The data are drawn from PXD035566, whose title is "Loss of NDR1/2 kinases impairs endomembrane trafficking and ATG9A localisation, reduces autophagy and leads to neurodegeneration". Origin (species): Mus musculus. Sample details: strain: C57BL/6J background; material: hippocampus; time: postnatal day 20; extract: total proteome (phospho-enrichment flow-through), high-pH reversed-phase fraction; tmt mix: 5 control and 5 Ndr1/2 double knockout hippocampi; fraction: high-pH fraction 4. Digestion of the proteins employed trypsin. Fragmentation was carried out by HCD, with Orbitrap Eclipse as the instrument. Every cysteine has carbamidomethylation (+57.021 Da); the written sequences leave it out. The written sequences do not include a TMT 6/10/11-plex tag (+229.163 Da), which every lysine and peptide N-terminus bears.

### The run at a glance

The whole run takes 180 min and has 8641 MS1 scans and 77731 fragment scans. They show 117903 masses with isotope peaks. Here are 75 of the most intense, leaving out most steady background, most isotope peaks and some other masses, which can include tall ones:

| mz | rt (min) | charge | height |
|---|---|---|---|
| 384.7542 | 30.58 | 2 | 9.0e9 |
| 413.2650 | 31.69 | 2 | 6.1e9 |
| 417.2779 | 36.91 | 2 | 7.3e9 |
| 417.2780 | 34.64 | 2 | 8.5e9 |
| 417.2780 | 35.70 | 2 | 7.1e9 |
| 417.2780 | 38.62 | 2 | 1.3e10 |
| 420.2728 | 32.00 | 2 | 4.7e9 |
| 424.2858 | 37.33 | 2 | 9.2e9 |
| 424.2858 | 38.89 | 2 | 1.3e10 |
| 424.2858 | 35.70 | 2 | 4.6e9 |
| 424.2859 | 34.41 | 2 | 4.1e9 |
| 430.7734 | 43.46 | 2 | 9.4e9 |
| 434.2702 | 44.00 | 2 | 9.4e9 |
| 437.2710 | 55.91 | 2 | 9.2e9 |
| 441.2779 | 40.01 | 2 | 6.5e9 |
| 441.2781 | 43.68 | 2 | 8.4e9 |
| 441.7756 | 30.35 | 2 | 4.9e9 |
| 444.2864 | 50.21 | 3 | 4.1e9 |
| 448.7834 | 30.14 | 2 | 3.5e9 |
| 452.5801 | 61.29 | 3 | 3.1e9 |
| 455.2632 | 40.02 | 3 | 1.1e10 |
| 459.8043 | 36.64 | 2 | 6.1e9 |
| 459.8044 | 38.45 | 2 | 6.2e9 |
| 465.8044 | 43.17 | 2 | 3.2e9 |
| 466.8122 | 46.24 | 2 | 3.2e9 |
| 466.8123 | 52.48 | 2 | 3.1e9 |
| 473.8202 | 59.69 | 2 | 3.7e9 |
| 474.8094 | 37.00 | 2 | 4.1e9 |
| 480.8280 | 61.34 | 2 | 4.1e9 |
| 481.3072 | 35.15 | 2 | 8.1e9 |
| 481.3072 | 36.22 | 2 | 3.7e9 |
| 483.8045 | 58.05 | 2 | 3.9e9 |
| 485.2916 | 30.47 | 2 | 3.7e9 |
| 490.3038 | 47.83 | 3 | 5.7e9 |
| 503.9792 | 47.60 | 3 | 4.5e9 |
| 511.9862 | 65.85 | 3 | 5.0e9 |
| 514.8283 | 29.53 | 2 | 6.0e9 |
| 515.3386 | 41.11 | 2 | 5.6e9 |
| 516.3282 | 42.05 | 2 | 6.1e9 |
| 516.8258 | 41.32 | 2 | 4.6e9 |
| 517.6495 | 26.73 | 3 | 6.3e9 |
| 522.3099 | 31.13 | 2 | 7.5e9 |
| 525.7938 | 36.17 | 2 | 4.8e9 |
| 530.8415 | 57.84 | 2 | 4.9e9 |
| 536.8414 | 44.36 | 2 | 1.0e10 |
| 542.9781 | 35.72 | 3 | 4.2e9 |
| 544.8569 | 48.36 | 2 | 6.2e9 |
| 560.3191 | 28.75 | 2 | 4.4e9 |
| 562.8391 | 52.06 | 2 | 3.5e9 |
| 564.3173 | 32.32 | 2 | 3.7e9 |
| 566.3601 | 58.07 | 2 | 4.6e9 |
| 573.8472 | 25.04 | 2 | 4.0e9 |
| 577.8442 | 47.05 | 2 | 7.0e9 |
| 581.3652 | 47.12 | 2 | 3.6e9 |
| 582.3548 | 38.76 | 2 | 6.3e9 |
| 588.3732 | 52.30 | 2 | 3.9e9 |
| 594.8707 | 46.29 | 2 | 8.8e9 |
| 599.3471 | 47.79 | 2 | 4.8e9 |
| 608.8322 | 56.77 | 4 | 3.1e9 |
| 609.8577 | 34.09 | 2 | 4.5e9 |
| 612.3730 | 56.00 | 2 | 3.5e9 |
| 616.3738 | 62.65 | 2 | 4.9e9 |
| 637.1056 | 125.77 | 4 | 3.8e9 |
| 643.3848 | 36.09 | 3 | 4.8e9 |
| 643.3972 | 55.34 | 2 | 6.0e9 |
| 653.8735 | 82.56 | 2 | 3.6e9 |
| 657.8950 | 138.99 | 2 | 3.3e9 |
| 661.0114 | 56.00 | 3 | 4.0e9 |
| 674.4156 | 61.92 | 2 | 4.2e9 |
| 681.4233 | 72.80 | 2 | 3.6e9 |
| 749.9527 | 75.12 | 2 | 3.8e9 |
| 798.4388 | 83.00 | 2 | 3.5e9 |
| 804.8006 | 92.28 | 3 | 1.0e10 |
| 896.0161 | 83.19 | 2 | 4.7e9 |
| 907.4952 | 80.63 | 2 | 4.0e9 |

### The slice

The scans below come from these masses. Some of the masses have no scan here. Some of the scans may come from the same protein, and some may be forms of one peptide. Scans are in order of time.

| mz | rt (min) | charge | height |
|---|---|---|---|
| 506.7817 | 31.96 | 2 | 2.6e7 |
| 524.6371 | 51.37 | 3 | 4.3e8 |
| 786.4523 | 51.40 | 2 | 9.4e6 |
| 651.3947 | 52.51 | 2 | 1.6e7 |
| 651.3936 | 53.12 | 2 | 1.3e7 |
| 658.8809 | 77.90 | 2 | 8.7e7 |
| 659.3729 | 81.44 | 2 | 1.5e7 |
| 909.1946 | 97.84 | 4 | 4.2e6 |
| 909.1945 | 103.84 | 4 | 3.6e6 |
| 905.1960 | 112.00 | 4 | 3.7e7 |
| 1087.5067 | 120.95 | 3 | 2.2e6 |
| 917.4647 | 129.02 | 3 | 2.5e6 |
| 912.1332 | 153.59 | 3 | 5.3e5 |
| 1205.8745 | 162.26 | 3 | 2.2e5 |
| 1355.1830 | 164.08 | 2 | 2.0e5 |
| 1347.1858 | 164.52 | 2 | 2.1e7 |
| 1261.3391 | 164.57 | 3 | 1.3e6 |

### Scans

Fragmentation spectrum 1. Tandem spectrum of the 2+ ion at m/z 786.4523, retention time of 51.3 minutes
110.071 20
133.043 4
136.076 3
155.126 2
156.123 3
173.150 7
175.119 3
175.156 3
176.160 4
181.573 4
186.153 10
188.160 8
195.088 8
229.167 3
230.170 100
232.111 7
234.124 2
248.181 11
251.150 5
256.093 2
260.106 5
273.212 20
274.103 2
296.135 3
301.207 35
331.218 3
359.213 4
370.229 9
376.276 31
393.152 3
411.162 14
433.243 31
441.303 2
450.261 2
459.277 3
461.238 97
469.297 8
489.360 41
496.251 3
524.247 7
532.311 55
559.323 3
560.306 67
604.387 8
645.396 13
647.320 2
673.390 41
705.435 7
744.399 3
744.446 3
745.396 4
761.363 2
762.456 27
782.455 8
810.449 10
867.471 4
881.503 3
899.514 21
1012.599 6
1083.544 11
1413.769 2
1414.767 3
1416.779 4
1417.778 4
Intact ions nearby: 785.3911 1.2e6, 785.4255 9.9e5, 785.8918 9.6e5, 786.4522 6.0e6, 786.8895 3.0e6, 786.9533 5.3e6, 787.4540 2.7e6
Peak assignments: y1 376.28, y2 489.36, y3 604.39, y4 705.44, y5 762.46, y6 899.51, y6²⁺ 450.26, y7 1012.60, b1 301.21, b2 461.24, b3 560.31, b4 673.39, b5 810.45, b6 867.47, b8 1083.54, y5-H2O 744.45, y6-H2O 881.50, a1 273.21, a2 433.24, a3 532.31, a4 645.40, a5 782.46, int HG 195.09, int CV-CO 232.11, int IH 251.15, int GTD-H2O 256.09, int CV 260.11, int GTD 274.10, int HGT 296.14, int HGTD 411.16, imm H 110.07, imm C(cam) 133.04, cleaved tag 230.17
Proposed sequence: ACVIHGTDLK
Assignment confidence: confident, 99%
Source protein: Sodium/potassium-transporting ATPase subunit alpha-3 (Atp1a3, Q6PIC6)

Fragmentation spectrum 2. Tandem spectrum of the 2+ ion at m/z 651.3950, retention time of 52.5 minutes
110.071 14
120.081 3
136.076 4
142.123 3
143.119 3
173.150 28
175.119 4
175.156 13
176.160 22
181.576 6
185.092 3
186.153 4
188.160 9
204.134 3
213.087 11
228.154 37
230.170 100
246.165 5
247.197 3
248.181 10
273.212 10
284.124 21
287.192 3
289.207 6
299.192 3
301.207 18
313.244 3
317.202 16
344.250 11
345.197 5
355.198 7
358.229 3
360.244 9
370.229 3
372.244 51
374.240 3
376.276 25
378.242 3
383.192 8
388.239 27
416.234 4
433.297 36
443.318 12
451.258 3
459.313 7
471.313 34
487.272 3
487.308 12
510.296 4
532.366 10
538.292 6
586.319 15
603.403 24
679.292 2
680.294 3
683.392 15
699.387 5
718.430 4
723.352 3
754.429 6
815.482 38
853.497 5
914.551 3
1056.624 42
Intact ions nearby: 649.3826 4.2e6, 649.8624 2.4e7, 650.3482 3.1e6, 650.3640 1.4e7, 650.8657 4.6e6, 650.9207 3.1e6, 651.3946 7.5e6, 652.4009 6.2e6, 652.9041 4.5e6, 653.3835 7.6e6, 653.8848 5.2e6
Peak assignments: nothing assigned
Proposed sequence: not identified

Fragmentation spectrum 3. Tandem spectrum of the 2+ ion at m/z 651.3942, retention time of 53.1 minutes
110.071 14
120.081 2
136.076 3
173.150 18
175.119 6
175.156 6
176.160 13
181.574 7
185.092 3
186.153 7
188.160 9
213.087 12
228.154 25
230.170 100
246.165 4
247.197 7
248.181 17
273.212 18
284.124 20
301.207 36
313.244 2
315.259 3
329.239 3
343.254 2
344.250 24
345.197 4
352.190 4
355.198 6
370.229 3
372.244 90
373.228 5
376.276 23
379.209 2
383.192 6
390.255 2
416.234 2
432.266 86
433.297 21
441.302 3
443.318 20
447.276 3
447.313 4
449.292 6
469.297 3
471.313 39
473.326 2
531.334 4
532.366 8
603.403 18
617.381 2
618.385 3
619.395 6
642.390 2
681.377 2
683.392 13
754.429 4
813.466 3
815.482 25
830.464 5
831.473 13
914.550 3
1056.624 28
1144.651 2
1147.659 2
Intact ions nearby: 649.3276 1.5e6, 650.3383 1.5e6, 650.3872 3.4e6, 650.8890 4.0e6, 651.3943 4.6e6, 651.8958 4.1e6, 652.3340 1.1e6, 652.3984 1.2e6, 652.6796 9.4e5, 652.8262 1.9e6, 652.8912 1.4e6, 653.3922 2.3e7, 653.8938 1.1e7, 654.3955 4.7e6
Peak assignments: y1 376.28, y2 433.30, y3 532.37, y4 603.40, y6 831.47, b1 301.21, b2 372.24, b3 471.31, y6-H2O 813.47, b5-H2O 681.38, a1 273.21, a2 344.25, a3 443.32, parent-H2O²⁺ 642.39, cleaved tag 230.17
Proposed sequence: AAVP(ox)DAVGK
Assignment confidence: doubtful, 30%
Source protein: Sodium/potassium-transporting ATPase subunit alpha-3 (Atp1a3, Q6PIC6) (or a close relative), if the peptide is right

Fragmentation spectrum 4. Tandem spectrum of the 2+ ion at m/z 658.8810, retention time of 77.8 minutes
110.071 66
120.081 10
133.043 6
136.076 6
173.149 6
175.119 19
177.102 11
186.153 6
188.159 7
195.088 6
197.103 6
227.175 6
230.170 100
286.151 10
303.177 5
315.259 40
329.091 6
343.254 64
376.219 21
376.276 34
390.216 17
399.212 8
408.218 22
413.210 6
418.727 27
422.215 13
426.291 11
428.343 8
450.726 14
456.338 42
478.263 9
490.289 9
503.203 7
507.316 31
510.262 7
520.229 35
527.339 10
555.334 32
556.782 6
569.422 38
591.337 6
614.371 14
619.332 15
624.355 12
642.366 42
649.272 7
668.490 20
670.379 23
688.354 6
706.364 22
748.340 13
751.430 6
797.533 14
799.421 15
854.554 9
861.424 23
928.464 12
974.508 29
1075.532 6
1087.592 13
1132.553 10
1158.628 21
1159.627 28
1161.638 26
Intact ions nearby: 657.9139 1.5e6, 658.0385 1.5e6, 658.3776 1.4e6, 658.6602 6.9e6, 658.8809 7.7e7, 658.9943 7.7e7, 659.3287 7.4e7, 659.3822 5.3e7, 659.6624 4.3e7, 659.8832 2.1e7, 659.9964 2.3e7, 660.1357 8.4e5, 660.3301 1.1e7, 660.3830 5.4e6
Peak assignments: y1 175.12, y2 303.18, y4 520.23, y5 649.27, y6 748.34, y7 861.42, y8 974.51, b1 343.25, b2 456.34, b3 569.42, b4 668.49, b5 797.53, b6 854.55, y2-NH3 286.15, y4-NH3 503.20, y7-H2O²⁺ 422.22, a1 315.26, a2 428.34, imm C(cam) 133.04, cleaved tag 230.17
Proposed sequence: LIIVEGCQR
Assignment confidence: confident, 99%
Source protein: Sodium/potassium-transporting ATPase subunit alpha-3 (Atp1a3, Q6PIC6) (or a close relative)
Probable co-eluting peptide: LM(ox)ESHGFEEYMK [z=3] - y1 376.28, b2 490.29, y2 507.32, b3 619.33, y3 670.38, b4 706.36, y4 799.42, y5 928.46, y6 1075.53, y7 1132.55

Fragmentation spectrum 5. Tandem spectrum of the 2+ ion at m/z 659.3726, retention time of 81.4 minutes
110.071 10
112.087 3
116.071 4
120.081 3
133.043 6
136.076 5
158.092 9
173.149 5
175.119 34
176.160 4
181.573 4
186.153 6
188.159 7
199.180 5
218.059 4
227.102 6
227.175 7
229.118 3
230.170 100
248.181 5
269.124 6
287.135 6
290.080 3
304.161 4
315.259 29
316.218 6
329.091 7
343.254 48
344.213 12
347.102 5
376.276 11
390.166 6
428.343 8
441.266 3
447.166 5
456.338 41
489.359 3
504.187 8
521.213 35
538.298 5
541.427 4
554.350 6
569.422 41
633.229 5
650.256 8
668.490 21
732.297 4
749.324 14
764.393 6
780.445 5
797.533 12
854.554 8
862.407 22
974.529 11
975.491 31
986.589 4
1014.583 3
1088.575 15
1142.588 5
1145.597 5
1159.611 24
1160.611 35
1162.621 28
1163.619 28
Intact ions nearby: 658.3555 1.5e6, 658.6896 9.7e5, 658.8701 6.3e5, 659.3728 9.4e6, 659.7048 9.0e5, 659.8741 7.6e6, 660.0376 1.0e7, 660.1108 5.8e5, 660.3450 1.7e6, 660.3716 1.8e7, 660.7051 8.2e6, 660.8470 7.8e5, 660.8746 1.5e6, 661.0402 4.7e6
Relative to scan 4, the neutral mass is about 0.98 Da heavier. The peaks in common include that scan's b1, b2, b3, b4, b5, b6 and y1. Moved by the same mass: scan 4's y2 to 304.16, y4 to 521.21, y5 to 650.26, y6 to 749.32, y7 to 862.41.
Peak assignments: y1 175.12, y2 304.16, y4 521.21, y5 650.26, y6 749.32, y7 862.41, y8 975.49, b1 343.25, b2 456.34, b3 569.42, b4 668.49, b5 797.53, b6 854.55, b7 1014.58, y1-NH3 158.09, y2-NH3 287.14, y3-NH3 447.17, y4-NH3 504.19, y5-NH3 633.23, y6-NH3 732.30, a1 315.26, a2 428.34, a3 541.43, a7 986.59, int II-CO 199.18, int GC 218.06, int II 227.18, int VE 229.12, int CQ(deam) 290.08, int EGC-H2O 329.09, int EGC 347.10, imm R-NH3 112.09, imm C(cam) 133.04, cleaved tag 230.17
Proposed sequence: LIIVEGCQ(deam)R
Assignment confidence: confident, 99%
Source protein: Sodium/potassium-transporting ATPase subunit alpha-3 (Atp1a3, Q6PIC6) (or a close relative)

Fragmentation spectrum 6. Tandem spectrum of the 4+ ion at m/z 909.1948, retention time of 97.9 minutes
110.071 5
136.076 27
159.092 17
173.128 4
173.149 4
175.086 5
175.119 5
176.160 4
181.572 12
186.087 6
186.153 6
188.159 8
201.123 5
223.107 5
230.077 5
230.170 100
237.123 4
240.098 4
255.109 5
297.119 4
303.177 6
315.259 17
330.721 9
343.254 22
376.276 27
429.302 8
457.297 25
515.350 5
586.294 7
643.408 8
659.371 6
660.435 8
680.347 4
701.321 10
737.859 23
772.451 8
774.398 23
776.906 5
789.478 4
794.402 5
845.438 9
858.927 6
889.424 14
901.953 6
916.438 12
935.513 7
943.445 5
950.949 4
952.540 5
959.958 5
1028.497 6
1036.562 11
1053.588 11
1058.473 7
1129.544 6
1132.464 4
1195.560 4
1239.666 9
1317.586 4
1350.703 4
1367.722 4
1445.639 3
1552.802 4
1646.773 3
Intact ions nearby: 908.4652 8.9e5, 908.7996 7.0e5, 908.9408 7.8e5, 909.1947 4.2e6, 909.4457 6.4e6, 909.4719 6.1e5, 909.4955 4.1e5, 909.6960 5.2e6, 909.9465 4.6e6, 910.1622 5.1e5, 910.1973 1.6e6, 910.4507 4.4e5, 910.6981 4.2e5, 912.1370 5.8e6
Peak assignments: y1 376.28, y3 660.44, y3²⁺ 330.72, y4 789.48, y5 952.54, y6 1053.59, y7 1239.67, y8 1367.72, y10 1552.80, y10²⁺ 776.91, y12²⁺ 901.95, b1 343.25, b2 457.30, b3 659.37, b4 774.40, b5 889.42, b9²⁺ 680.35, b10²⁺ 737.86, b11²⁺ 794.40, b12²⁺ 858.93, b13²⁺ 916.44, b14²⁺ 959.96, y2-NH3 515.35, y3-NH3 643.41, y4-NH3 772.45, y5-NH3 935.51, y6-NH3 1036.56, y8-NH3 1350.70, b6-NH3 1028.50, b7-NH3 1129.54, b14-H2O²⁺ 950.95, a1 315.26, a2 429.30, int TV-CO 173.13, int GQ 186.09, int TV 201.12, int ND 230.08, imm Y 136.08, imm W 159.09, cleaved tag 230.17
Proposed sequence: LNW(ox)DDRTVNDLEDSYGQQWTYEQRK
Assignment confidence: fairly confident, 90%
Source protein: Sodium/potassium-transporting ATPase subunit alpha-3 (Atp1a3, Q6PIC6)

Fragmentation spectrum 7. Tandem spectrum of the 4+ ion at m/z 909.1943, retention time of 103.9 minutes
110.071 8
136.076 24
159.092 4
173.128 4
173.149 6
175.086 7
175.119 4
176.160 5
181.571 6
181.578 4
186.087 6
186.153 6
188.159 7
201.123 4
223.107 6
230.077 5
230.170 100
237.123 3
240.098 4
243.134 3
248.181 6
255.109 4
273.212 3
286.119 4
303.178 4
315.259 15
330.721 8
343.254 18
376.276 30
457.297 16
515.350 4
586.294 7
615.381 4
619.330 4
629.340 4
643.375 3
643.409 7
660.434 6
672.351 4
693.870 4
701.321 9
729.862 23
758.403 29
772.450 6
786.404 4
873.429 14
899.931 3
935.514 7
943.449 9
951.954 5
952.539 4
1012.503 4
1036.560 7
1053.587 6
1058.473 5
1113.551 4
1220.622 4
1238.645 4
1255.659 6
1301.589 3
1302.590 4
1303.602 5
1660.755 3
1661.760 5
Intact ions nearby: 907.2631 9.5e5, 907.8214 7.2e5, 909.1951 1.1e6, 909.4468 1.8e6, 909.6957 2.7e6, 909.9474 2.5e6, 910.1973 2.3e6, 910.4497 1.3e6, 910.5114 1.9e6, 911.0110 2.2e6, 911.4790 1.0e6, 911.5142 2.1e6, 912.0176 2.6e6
The same precursor as scan 6, but 6 min later. A modification may sit on another residue here, which would move the fragments between the two sites. The peaks in common include scan 6's b1, b2, y1, y3, y3²⁺, y5 and y6.
Peak assignments: y1 376.28, y3 660.43, y3²⁺ 330.72, y5 952.54, y6 1053.59, y7 1255.66, b1 343.25, b2 457.30, b3 643.38, b4 758.40, b5 873.43, b9²⁺ 672.35, b10²⁺ 729.86, b11²⁺ 786.40, b14²⁺ 951.95, y2-NH3 515.35, y3-NH3 643.41, y4-NH3 772.45, y5-NH3 935.51, y6-NH3 1036.56, y7-NH3 1238.65, y7-H2O²⁺ 619.33, b6-NH3 1012.50, b7-NH3 1113.55, b13-NH3²⁺ 899.93, b14-NH3²⁺ 943.45, a1 315.26, a3 615.38, int TV-CO 173.13, int GQ 186.09, int TV 201.12, int ND 230.08, int LE 243.13, imm Y 136.08, imm W 159.09, cleaved tag 230.17
Proposed sequence: LNWDDRTVNDLEDSYGQQW(ox)TYEQRK
Assignment confidence: fairly confident, 90%
Source protein: Sodium/potassium-transporting ATPase subunit alpha-3 (Atp1a3, Q6PIC6)

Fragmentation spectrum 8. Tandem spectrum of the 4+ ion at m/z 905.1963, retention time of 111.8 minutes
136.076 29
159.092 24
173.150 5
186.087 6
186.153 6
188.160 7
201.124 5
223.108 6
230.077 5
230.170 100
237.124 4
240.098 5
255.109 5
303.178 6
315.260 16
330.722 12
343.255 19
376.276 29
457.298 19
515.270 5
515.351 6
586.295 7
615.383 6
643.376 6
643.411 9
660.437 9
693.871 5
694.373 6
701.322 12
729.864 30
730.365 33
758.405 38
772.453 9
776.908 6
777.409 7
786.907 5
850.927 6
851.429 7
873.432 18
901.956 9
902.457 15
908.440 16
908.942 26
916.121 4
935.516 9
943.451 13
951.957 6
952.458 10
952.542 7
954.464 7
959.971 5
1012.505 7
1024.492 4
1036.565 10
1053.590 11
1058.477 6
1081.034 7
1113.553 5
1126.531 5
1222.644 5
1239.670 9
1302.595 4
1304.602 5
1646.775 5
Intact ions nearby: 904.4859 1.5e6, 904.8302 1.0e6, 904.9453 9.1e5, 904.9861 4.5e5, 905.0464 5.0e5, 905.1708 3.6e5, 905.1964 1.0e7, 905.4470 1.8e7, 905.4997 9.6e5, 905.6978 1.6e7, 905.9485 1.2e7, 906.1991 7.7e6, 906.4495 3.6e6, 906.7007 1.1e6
Compared with scan 7, the neutral mass is about 15.99 Da lighter. The peaks in common include that scan's b5, b10²⁺, b14²⁺, y1, y3, y3²⁺, y5 and y6. Shifted by that mass: that scan's y7 to 1239.67.
Peak assignments: y1 376.28, y3 660.44, y3²⁺ 330.72, y5 952.54, y6 1053.59, y7 1239.67, y10²⁺ 776.91, y12²⁺ 901.96, b1 343.26, b2 457.30, b3 643.38, b4 758.41, b5 873.43, b6²⁺ 515.27, b10²⁺ 729.86, b12²⁺ 850.93, b13²⁺ 908.44, b14²⁺ 951.96, y2-NH3 515.35, y3-NH3 643.41, y4-NH3 772.45, y5-NH3 935.52, y6-NH3 1036.57, y7-NH3 1222.64, b6-NH3 1012.51, b7-NH3 1113.55, b14-NH3²⁺ 943.45, b15-H2O²⁺ 1024.49, a1 315.26, a3 615.38, int GQ 186.09, int TV 201.12, int ND 230.08, imm Y 136.08, imm W 159.09, cleaved tag 230.17, b10²⁺ iso1 730.37, y10²⁺ iso1 777.41, b12²⁺ iso1 851.43, y12²⁺ iso1 902.46, b13²⁺ iso1 908.94, b14²⁺ iso1 952.46
Proposed sequence: LNWDDRTVNDLEDSYGQQWTYEQRK
Assignment confidence: confident, 99%
Source protein: Sodium/potassium-transporting ATPase subunit alpha-3 (Atp1a3, Q6PIC6)

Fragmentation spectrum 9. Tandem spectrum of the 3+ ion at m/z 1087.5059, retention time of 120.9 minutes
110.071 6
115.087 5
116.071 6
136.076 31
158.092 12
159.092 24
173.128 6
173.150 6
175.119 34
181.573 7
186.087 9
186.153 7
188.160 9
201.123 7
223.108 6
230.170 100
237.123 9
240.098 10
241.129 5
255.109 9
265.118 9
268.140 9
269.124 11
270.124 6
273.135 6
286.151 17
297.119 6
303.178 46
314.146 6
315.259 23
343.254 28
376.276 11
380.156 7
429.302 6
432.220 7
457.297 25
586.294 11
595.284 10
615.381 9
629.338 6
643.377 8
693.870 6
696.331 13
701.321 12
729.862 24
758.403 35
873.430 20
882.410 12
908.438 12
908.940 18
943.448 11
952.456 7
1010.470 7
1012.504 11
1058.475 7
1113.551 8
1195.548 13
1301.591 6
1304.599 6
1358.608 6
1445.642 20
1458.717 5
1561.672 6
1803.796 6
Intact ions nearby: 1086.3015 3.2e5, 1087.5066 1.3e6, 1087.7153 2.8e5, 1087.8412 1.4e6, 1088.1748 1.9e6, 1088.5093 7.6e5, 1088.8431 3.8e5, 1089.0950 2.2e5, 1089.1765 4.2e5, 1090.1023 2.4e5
Against scan 8, the neutral mass is about 357.26 Da lighter. Recurring here: that scan's b1, b2, b3, b4, b5, b10²⁺ and b13²⁺. Shifted by that mass: that scan's y3 to 303.18 (y2 here), y5 to 595.28 (y4 here), y6 to 696.33 (y5 here), y7 to 882.41 (y6 here).
Peak assignments: y1 175.12, y2 303.18, y3 432.22, y4 595.28, y5 696.33, y6 882.41, y7 1010.47, y9 1195.55, y10 1358.61, y11 1445.64, b1 343.25, b2 457.30, b3 643.38, b4 758.40, b5 873.43, b10 1458.72, b10²⁺ 729.86, b13²⁺ 908.44, y1-NH3 158.09, y2-NH3 286.15, b6-NH3 1012.50, b7-NH3 1113.55, b14-NH3²⁺ 943.45, a1 315.26, a2 429.30, a3 615.38, int TV-CO 173.13, int GQ 186.09, int TV 201.12, int TY-CO 237.12, int TY 265.12, int GQQ 314.15, imm Y 136.08, imm W 159.09, cleaved tag 230.17, b13²⁺ iso1 908.94
Proposed sequence: LNWDDRTVNDLEDSYGQQWTYEQR
Assignment confidence: confident, 99%
Source protein: Sodium/potassium-transporting ATPase subunit alpha-3 (Atp1a3, Q6PIC6)

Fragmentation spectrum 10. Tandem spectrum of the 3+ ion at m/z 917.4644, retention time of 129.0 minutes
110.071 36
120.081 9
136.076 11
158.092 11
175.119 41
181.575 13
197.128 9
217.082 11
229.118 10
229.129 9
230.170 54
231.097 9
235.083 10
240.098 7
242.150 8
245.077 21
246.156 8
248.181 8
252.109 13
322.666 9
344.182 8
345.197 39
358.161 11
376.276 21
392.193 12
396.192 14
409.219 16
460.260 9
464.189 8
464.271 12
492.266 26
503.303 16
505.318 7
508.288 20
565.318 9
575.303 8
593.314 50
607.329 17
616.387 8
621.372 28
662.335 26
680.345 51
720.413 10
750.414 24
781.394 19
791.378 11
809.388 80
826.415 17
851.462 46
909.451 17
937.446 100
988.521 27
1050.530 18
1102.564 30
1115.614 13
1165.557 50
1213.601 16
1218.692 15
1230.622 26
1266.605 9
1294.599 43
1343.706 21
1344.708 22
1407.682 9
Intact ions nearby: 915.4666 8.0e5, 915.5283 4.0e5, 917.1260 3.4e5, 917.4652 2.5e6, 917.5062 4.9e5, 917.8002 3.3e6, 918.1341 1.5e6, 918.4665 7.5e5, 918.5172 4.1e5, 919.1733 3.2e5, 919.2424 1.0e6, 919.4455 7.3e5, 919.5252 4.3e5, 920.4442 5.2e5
Peak assignments: nothing assigned
Proposed sequence: unidentified

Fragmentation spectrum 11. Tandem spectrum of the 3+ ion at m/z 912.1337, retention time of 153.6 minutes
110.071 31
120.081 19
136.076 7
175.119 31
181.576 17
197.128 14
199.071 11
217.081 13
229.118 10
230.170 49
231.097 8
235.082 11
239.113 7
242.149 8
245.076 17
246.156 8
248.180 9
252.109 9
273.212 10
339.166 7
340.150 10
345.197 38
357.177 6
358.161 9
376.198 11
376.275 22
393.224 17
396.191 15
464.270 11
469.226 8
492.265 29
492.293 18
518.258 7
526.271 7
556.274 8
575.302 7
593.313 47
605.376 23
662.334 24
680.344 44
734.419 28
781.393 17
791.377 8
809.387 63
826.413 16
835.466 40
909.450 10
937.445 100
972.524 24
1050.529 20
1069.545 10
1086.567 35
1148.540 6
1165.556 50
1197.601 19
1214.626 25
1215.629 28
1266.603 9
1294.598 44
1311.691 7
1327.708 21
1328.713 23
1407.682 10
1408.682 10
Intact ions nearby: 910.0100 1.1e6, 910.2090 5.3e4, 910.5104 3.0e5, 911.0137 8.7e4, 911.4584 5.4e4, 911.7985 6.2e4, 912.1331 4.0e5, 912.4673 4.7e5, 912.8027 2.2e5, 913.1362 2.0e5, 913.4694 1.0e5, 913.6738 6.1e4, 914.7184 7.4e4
Peak assignments: y1 175.12, y2 246.16, y3 393.22, y4 492.29, y5 605.38, y6 734.42, y7 835.47, y8 972.52, y9 1086.57, y10 1214.63, y11 1327.71, b1 345.20, b2 492.27, b3 593.31, b4 680.34, b5 809.39, b6 937.45, b7 1050.53, b8 1165.56, b9 1294.60, b10 1407.68, y3-NH3 376.20, y9-NH3 1069.55, y10-NH3 1197.60, b3-H2O 575.30, b4-H2O 662.33, b5-H2O 791.38, a2 464.27, a5 781.39, a6 909.45, a9 1266.60, int SE-H2O 199.07, int SE 217.08, int ID 229.12, int TE 231.10, int HT 239.11, int QI 242.15, int DE 245.08, int NH 252.11, int IDE-H2O 340.15, int QID 357.18, int IDE 358.16, imm H 110.07, imm F 120.08, cleaved tag 230.17, y10 iso1 1215.63, y11 iso1 1328.71, b10 iso1 1408.68
Proposed sequence: DFTSEQIDEILQNHTEIVFAR
Assignment confidence: confident, 99%
Source protein: Sodium/potassium-transporting ATPase subunit alpha-3 (Atp1a3, Q6PIC6)

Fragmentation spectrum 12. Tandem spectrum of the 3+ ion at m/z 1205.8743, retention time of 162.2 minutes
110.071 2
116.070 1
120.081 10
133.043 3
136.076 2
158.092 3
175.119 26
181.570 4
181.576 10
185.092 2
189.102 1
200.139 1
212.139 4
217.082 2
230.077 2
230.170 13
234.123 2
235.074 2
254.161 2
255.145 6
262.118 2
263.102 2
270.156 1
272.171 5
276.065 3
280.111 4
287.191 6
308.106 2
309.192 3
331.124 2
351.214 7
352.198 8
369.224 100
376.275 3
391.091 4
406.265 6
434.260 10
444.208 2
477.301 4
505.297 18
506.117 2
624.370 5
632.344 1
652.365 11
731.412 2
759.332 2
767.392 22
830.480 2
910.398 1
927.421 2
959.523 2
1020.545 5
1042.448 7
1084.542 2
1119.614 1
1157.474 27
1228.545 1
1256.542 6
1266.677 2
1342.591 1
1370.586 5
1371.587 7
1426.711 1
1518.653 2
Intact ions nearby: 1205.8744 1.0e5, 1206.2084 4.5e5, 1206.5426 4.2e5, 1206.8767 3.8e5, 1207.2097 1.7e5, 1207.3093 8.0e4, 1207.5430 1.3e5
Peak assignments: y1 175.12, y2 272.17, y3 369.22, b1 287.19, b2 434.26, b3 505.30, b4 652.37, b5 767.39, b6 927.42, b7 1042.45, b8 1157.47, b9 1256.54, b10 1370.59, y1-NH3 158.09, y2-H2O 254.16, y2-NH3 255.15, y3-H2O 351.21, y3-NH3 352.20, y10-CH4SO 1084.54, a2 406.27, a3 477.30, a4 624.37, a9 1228.55, a10 1342.59, int TD 217.08, int DN 230.08, int NF-CO 234.12, int M(ox)S 235.07, int NF 262.12, int FD 263.10, int DC 276.07, int CF-CO 280.11, int CF 308.11, int TDN 331.12, int DCD 391.09, int TDNL 444.21, int DCDD 506.12, imm F 120.08, imm C(cam) 133.04, cleaved tag 230.17, b10 iso1 1371.59
Proposed sequence: GFAFDCDDVNFTTDNLCFVGLM(ox)SM(ox)IDPPR
Assignment confidence: fairly confident, 90%
Source protein: Sodium/potassium-transporting ATPase subunit alpha-3 (Atp1a3, Q6PIC6)

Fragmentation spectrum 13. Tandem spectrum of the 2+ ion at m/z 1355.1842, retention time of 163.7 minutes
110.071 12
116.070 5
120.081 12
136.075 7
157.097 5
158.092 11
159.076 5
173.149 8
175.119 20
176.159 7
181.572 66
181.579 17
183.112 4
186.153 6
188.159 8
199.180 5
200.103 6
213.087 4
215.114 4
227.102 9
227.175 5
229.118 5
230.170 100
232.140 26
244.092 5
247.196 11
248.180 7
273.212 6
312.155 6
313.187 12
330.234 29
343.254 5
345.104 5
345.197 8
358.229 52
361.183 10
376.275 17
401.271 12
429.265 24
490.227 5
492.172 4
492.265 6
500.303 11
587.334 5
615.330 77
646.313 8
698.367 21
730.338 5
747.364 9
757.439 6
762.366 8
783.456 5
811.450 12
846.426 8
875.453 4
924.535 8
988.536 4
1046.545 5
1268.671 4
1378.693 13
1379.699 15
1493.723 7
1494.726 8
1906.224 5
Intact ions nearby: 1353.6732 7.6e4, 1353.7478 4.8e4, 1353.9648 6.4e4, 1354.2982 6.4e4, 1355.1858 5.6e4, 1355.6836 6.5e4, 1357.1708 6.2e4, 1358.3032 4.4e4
Peak assignments: y1 175.12, y2 232.14, y3 361.18, y4 490.23, y6 646.31, y7 747.36, y8 846.43, y10 1046.55, y13 1378.69, y14 1493.72, b1 358.23, b2 429.27, b3 500.30, b4 615.33, b5 762.37, b6 875.45, b7 988.54, y1-NH3 158.09, y2-NH3 215.11, y7-NH3 730.34, b5-CH4SO 698.37, b6-CH4SO 811.45, b7-CH4SO 924.54, a1 330.23, a2 401.27, a4 587.33, int GV 157.10, int AS 159.08, int IL-CO 199.18, int IL 227.18, int LD 229.12, int DDN 345.10, int DDNF 492.17, imm F 120.08, cleaved tag 230.17, y13 iso1 1379.70, y14 iso1 1494.73
Proposed sequence: QAADM(ox)ILLDDNFASIVTGVEEGR
Assignment confidence: confident, 99%
Source protein: Sodium/potassium-transporting ATPase subunit alpha-3 (Atp1a3, Q6PIC6) (or a close relative)

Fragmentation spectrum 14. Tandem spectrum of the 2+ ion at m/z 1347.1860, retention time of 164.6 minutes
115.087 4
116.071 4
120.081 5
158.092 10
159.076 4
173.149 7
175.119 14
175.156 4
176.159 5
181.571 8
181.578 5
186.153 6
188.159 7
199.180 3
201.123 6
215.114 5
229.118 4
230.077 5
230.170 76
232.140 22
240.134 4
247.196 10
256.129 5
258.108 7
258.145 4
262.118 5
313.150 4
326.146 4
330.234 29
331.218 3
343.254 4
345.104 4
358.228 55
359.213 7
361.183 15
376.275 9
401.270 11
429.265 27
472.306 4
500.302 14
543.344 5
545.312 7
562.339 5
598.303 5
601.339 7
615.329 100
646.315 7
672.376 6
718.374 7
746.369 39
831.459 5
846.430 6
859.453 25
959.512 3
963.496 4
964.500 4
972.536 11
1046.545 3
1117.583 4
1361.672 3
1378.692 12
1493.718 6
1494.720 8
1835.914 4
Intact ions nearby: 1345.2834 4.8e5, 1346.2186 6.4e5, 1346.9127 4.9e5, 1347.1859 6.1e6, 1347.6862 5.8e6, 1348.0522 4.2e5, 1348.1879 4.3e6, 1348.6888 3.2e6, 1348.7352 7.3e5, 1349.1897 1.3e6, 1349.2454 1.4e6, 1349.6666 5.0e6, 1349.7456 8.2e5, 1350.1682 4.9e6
Against scan 13, this peptide measures about 16.00 Da lighter. Shared peaks include scan 13's y1, y2, y3, y6, y8, y10, y13 and y14. Shifted by that mass: scan 13's b5 to 746.37, b6 to 859.45, b7 to 972.54.
Peak assignments: y1 175.12, y2 232.14, y3 361.18, y6 646.32, y8 846.43, y9 959.51, y10 1046.55, y11 1117.58, y13 1378.69, y14 1493.72, b1 358.23, b2 429.27, b3 500.30, b4 615.33, b5 746.37, b6 859.45, b7 972.54, y1-NH3 158.09, y2-NH3 215.11, y13-NH3 1361.67, b4-NH3 598.30, a1 330.23, a2 401.27, a3 472.31, a5 718.37, a6 831.46, int AS 159.08, int SI 201.12, int LD 229.12, int DN 230.08, int VTG-H2O 240.13, int AAD 258.11, int VTG 258.15, int NF 262.12, int DDN 345.10, imm F 120.08, cleaved tag 230.17, y14 iso1 1494.72
Proposed sequence: QAADMILLDDNFASIVTGVEEGR
Assignment confidence: confident, 99%
Source protein: Sodium/potassium-transporting ATPase subunit alpha-3 (Atp1a3, Q6PIC6) (or a close relative)

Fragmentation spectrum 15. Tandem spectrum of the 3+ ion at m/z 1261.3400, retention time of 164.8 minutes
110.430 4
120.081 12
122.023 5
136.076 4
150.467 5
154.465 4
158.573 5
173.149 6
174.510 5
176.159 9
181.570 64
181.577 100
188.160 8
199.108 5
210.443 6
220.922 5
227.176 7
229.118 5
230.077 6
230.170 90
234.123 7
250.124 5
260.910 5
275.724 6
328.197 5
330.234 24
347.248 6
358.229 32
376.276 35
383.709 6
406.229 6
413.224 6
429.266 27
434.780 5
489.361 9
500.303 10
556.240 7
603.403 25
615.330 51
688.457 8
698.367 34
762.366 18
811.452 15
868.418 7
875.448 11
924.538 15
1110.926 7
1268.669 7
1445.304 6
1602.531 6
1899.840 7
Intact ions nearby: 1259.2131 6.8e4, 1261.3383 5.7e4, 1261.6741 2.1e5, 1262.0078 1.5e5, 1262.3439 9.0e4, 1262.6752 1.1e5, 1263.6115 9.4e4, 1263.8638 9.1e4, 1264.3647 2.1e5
Relative to scan 13, this peptide measures about 1072.64 Da heavier. The peaks in common include scan 13's b1, b2, b3, b4, b5 and b6.
Peak assignments: y1 376.28, y2 489.36, y3 603.40, b1 358.23, b2 429.27, b3 500.30, b4 615.33, b5 762.37, b6 875.45, b5-CH4SO 698.37, b6-CH4SO 811.45, b7-CH4SO 924.54, a1 330.23, imm F 120.08, cleaved tag 230.17
Proposed sequence: QAADM(ox)ILLDDNFASIVTGVEEGRLIFDNLK
Assignment confidence: fairly confident, 90%
Source protein: Sodium/potassium-transporting ATPase subunit alpha-3 (Atp1a3, Q6PIC6) (or a close relative)

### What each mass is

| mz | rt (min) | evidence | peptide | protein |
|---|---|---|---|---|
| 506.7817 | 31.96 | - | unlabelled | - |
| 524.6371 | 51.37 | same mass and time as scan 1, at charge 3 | ACVIHGTDLK | Atp1a3 |
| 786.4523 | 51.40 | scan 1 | ACVIHGTDLK | Atp1a3 |
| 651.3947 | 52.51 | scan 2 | unlabelled | - |
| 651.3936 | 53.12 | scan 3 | AAVP(ox)DAVGK (only a guess) | Atp1a3 (or a close relative), if the peptide is right |
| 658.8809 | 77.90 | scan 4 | LIIVEGCQR | Atp1a3 (or a close relative) |
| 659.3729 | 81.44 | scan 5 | LIIVEGCQ(deam)R | Atp1a3 (or a close relative) |
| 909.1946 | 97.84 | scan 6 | LNW(ox)DDRTVNDLEDSYGQQWTYEQRK | Atp1a3 |
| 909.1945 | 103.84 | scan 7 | LNWDDRTVNDLEDSYGQQW(ox)TYEQRK | Atp1a3 |
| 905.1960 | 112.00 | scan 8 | LNWDDRTVNDLEDSYGQQWTYEQRK | Atp1a3 |
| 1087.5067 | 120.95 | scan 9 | LNWDDRTVNDLEDSYGQQWTYEQR | Atp1a3 |
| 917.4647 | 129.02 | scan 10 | unlabelled | - |
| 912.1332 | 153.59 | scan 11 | DFTSEQIDEILQNHTEIVFAR | Atp1a3 |
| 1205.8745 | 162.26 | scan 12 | GFAFDCDDVNFTTDNLCFVGLM(ox)SM(ox)IDPPR | Atp1a3 |
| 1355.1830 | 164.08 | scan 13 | QAADM(ox)ILLDDNFASIVTGVEEGR | Atp1a3 (or a close relative) |
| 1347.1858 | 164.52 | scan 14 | QAADMILLDDNFASIVTGVEEGR | Atp1a3 (or a close relative) |
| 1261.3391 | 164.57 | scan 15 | QAADM(ox)ILLDDNFASIVTGVEEGRLIFDNLK | Atp1a3 (or a close relative) |

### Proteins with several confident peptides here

- Scans 1, 4, 5, 6, 7, 8, 9, 11, 12, 13, 14 and 15: 8 peptides of Sodium/potassium-transporting ATPase subunit alpha-3 (Atp1a3, Q6PIC6). These scans cover residues 558-586, 652-682, 689-697, 734-763 and 878-902 of its 1013 residues. 3 of the peptides could also come from a close relative. Scan 3 may belong here too.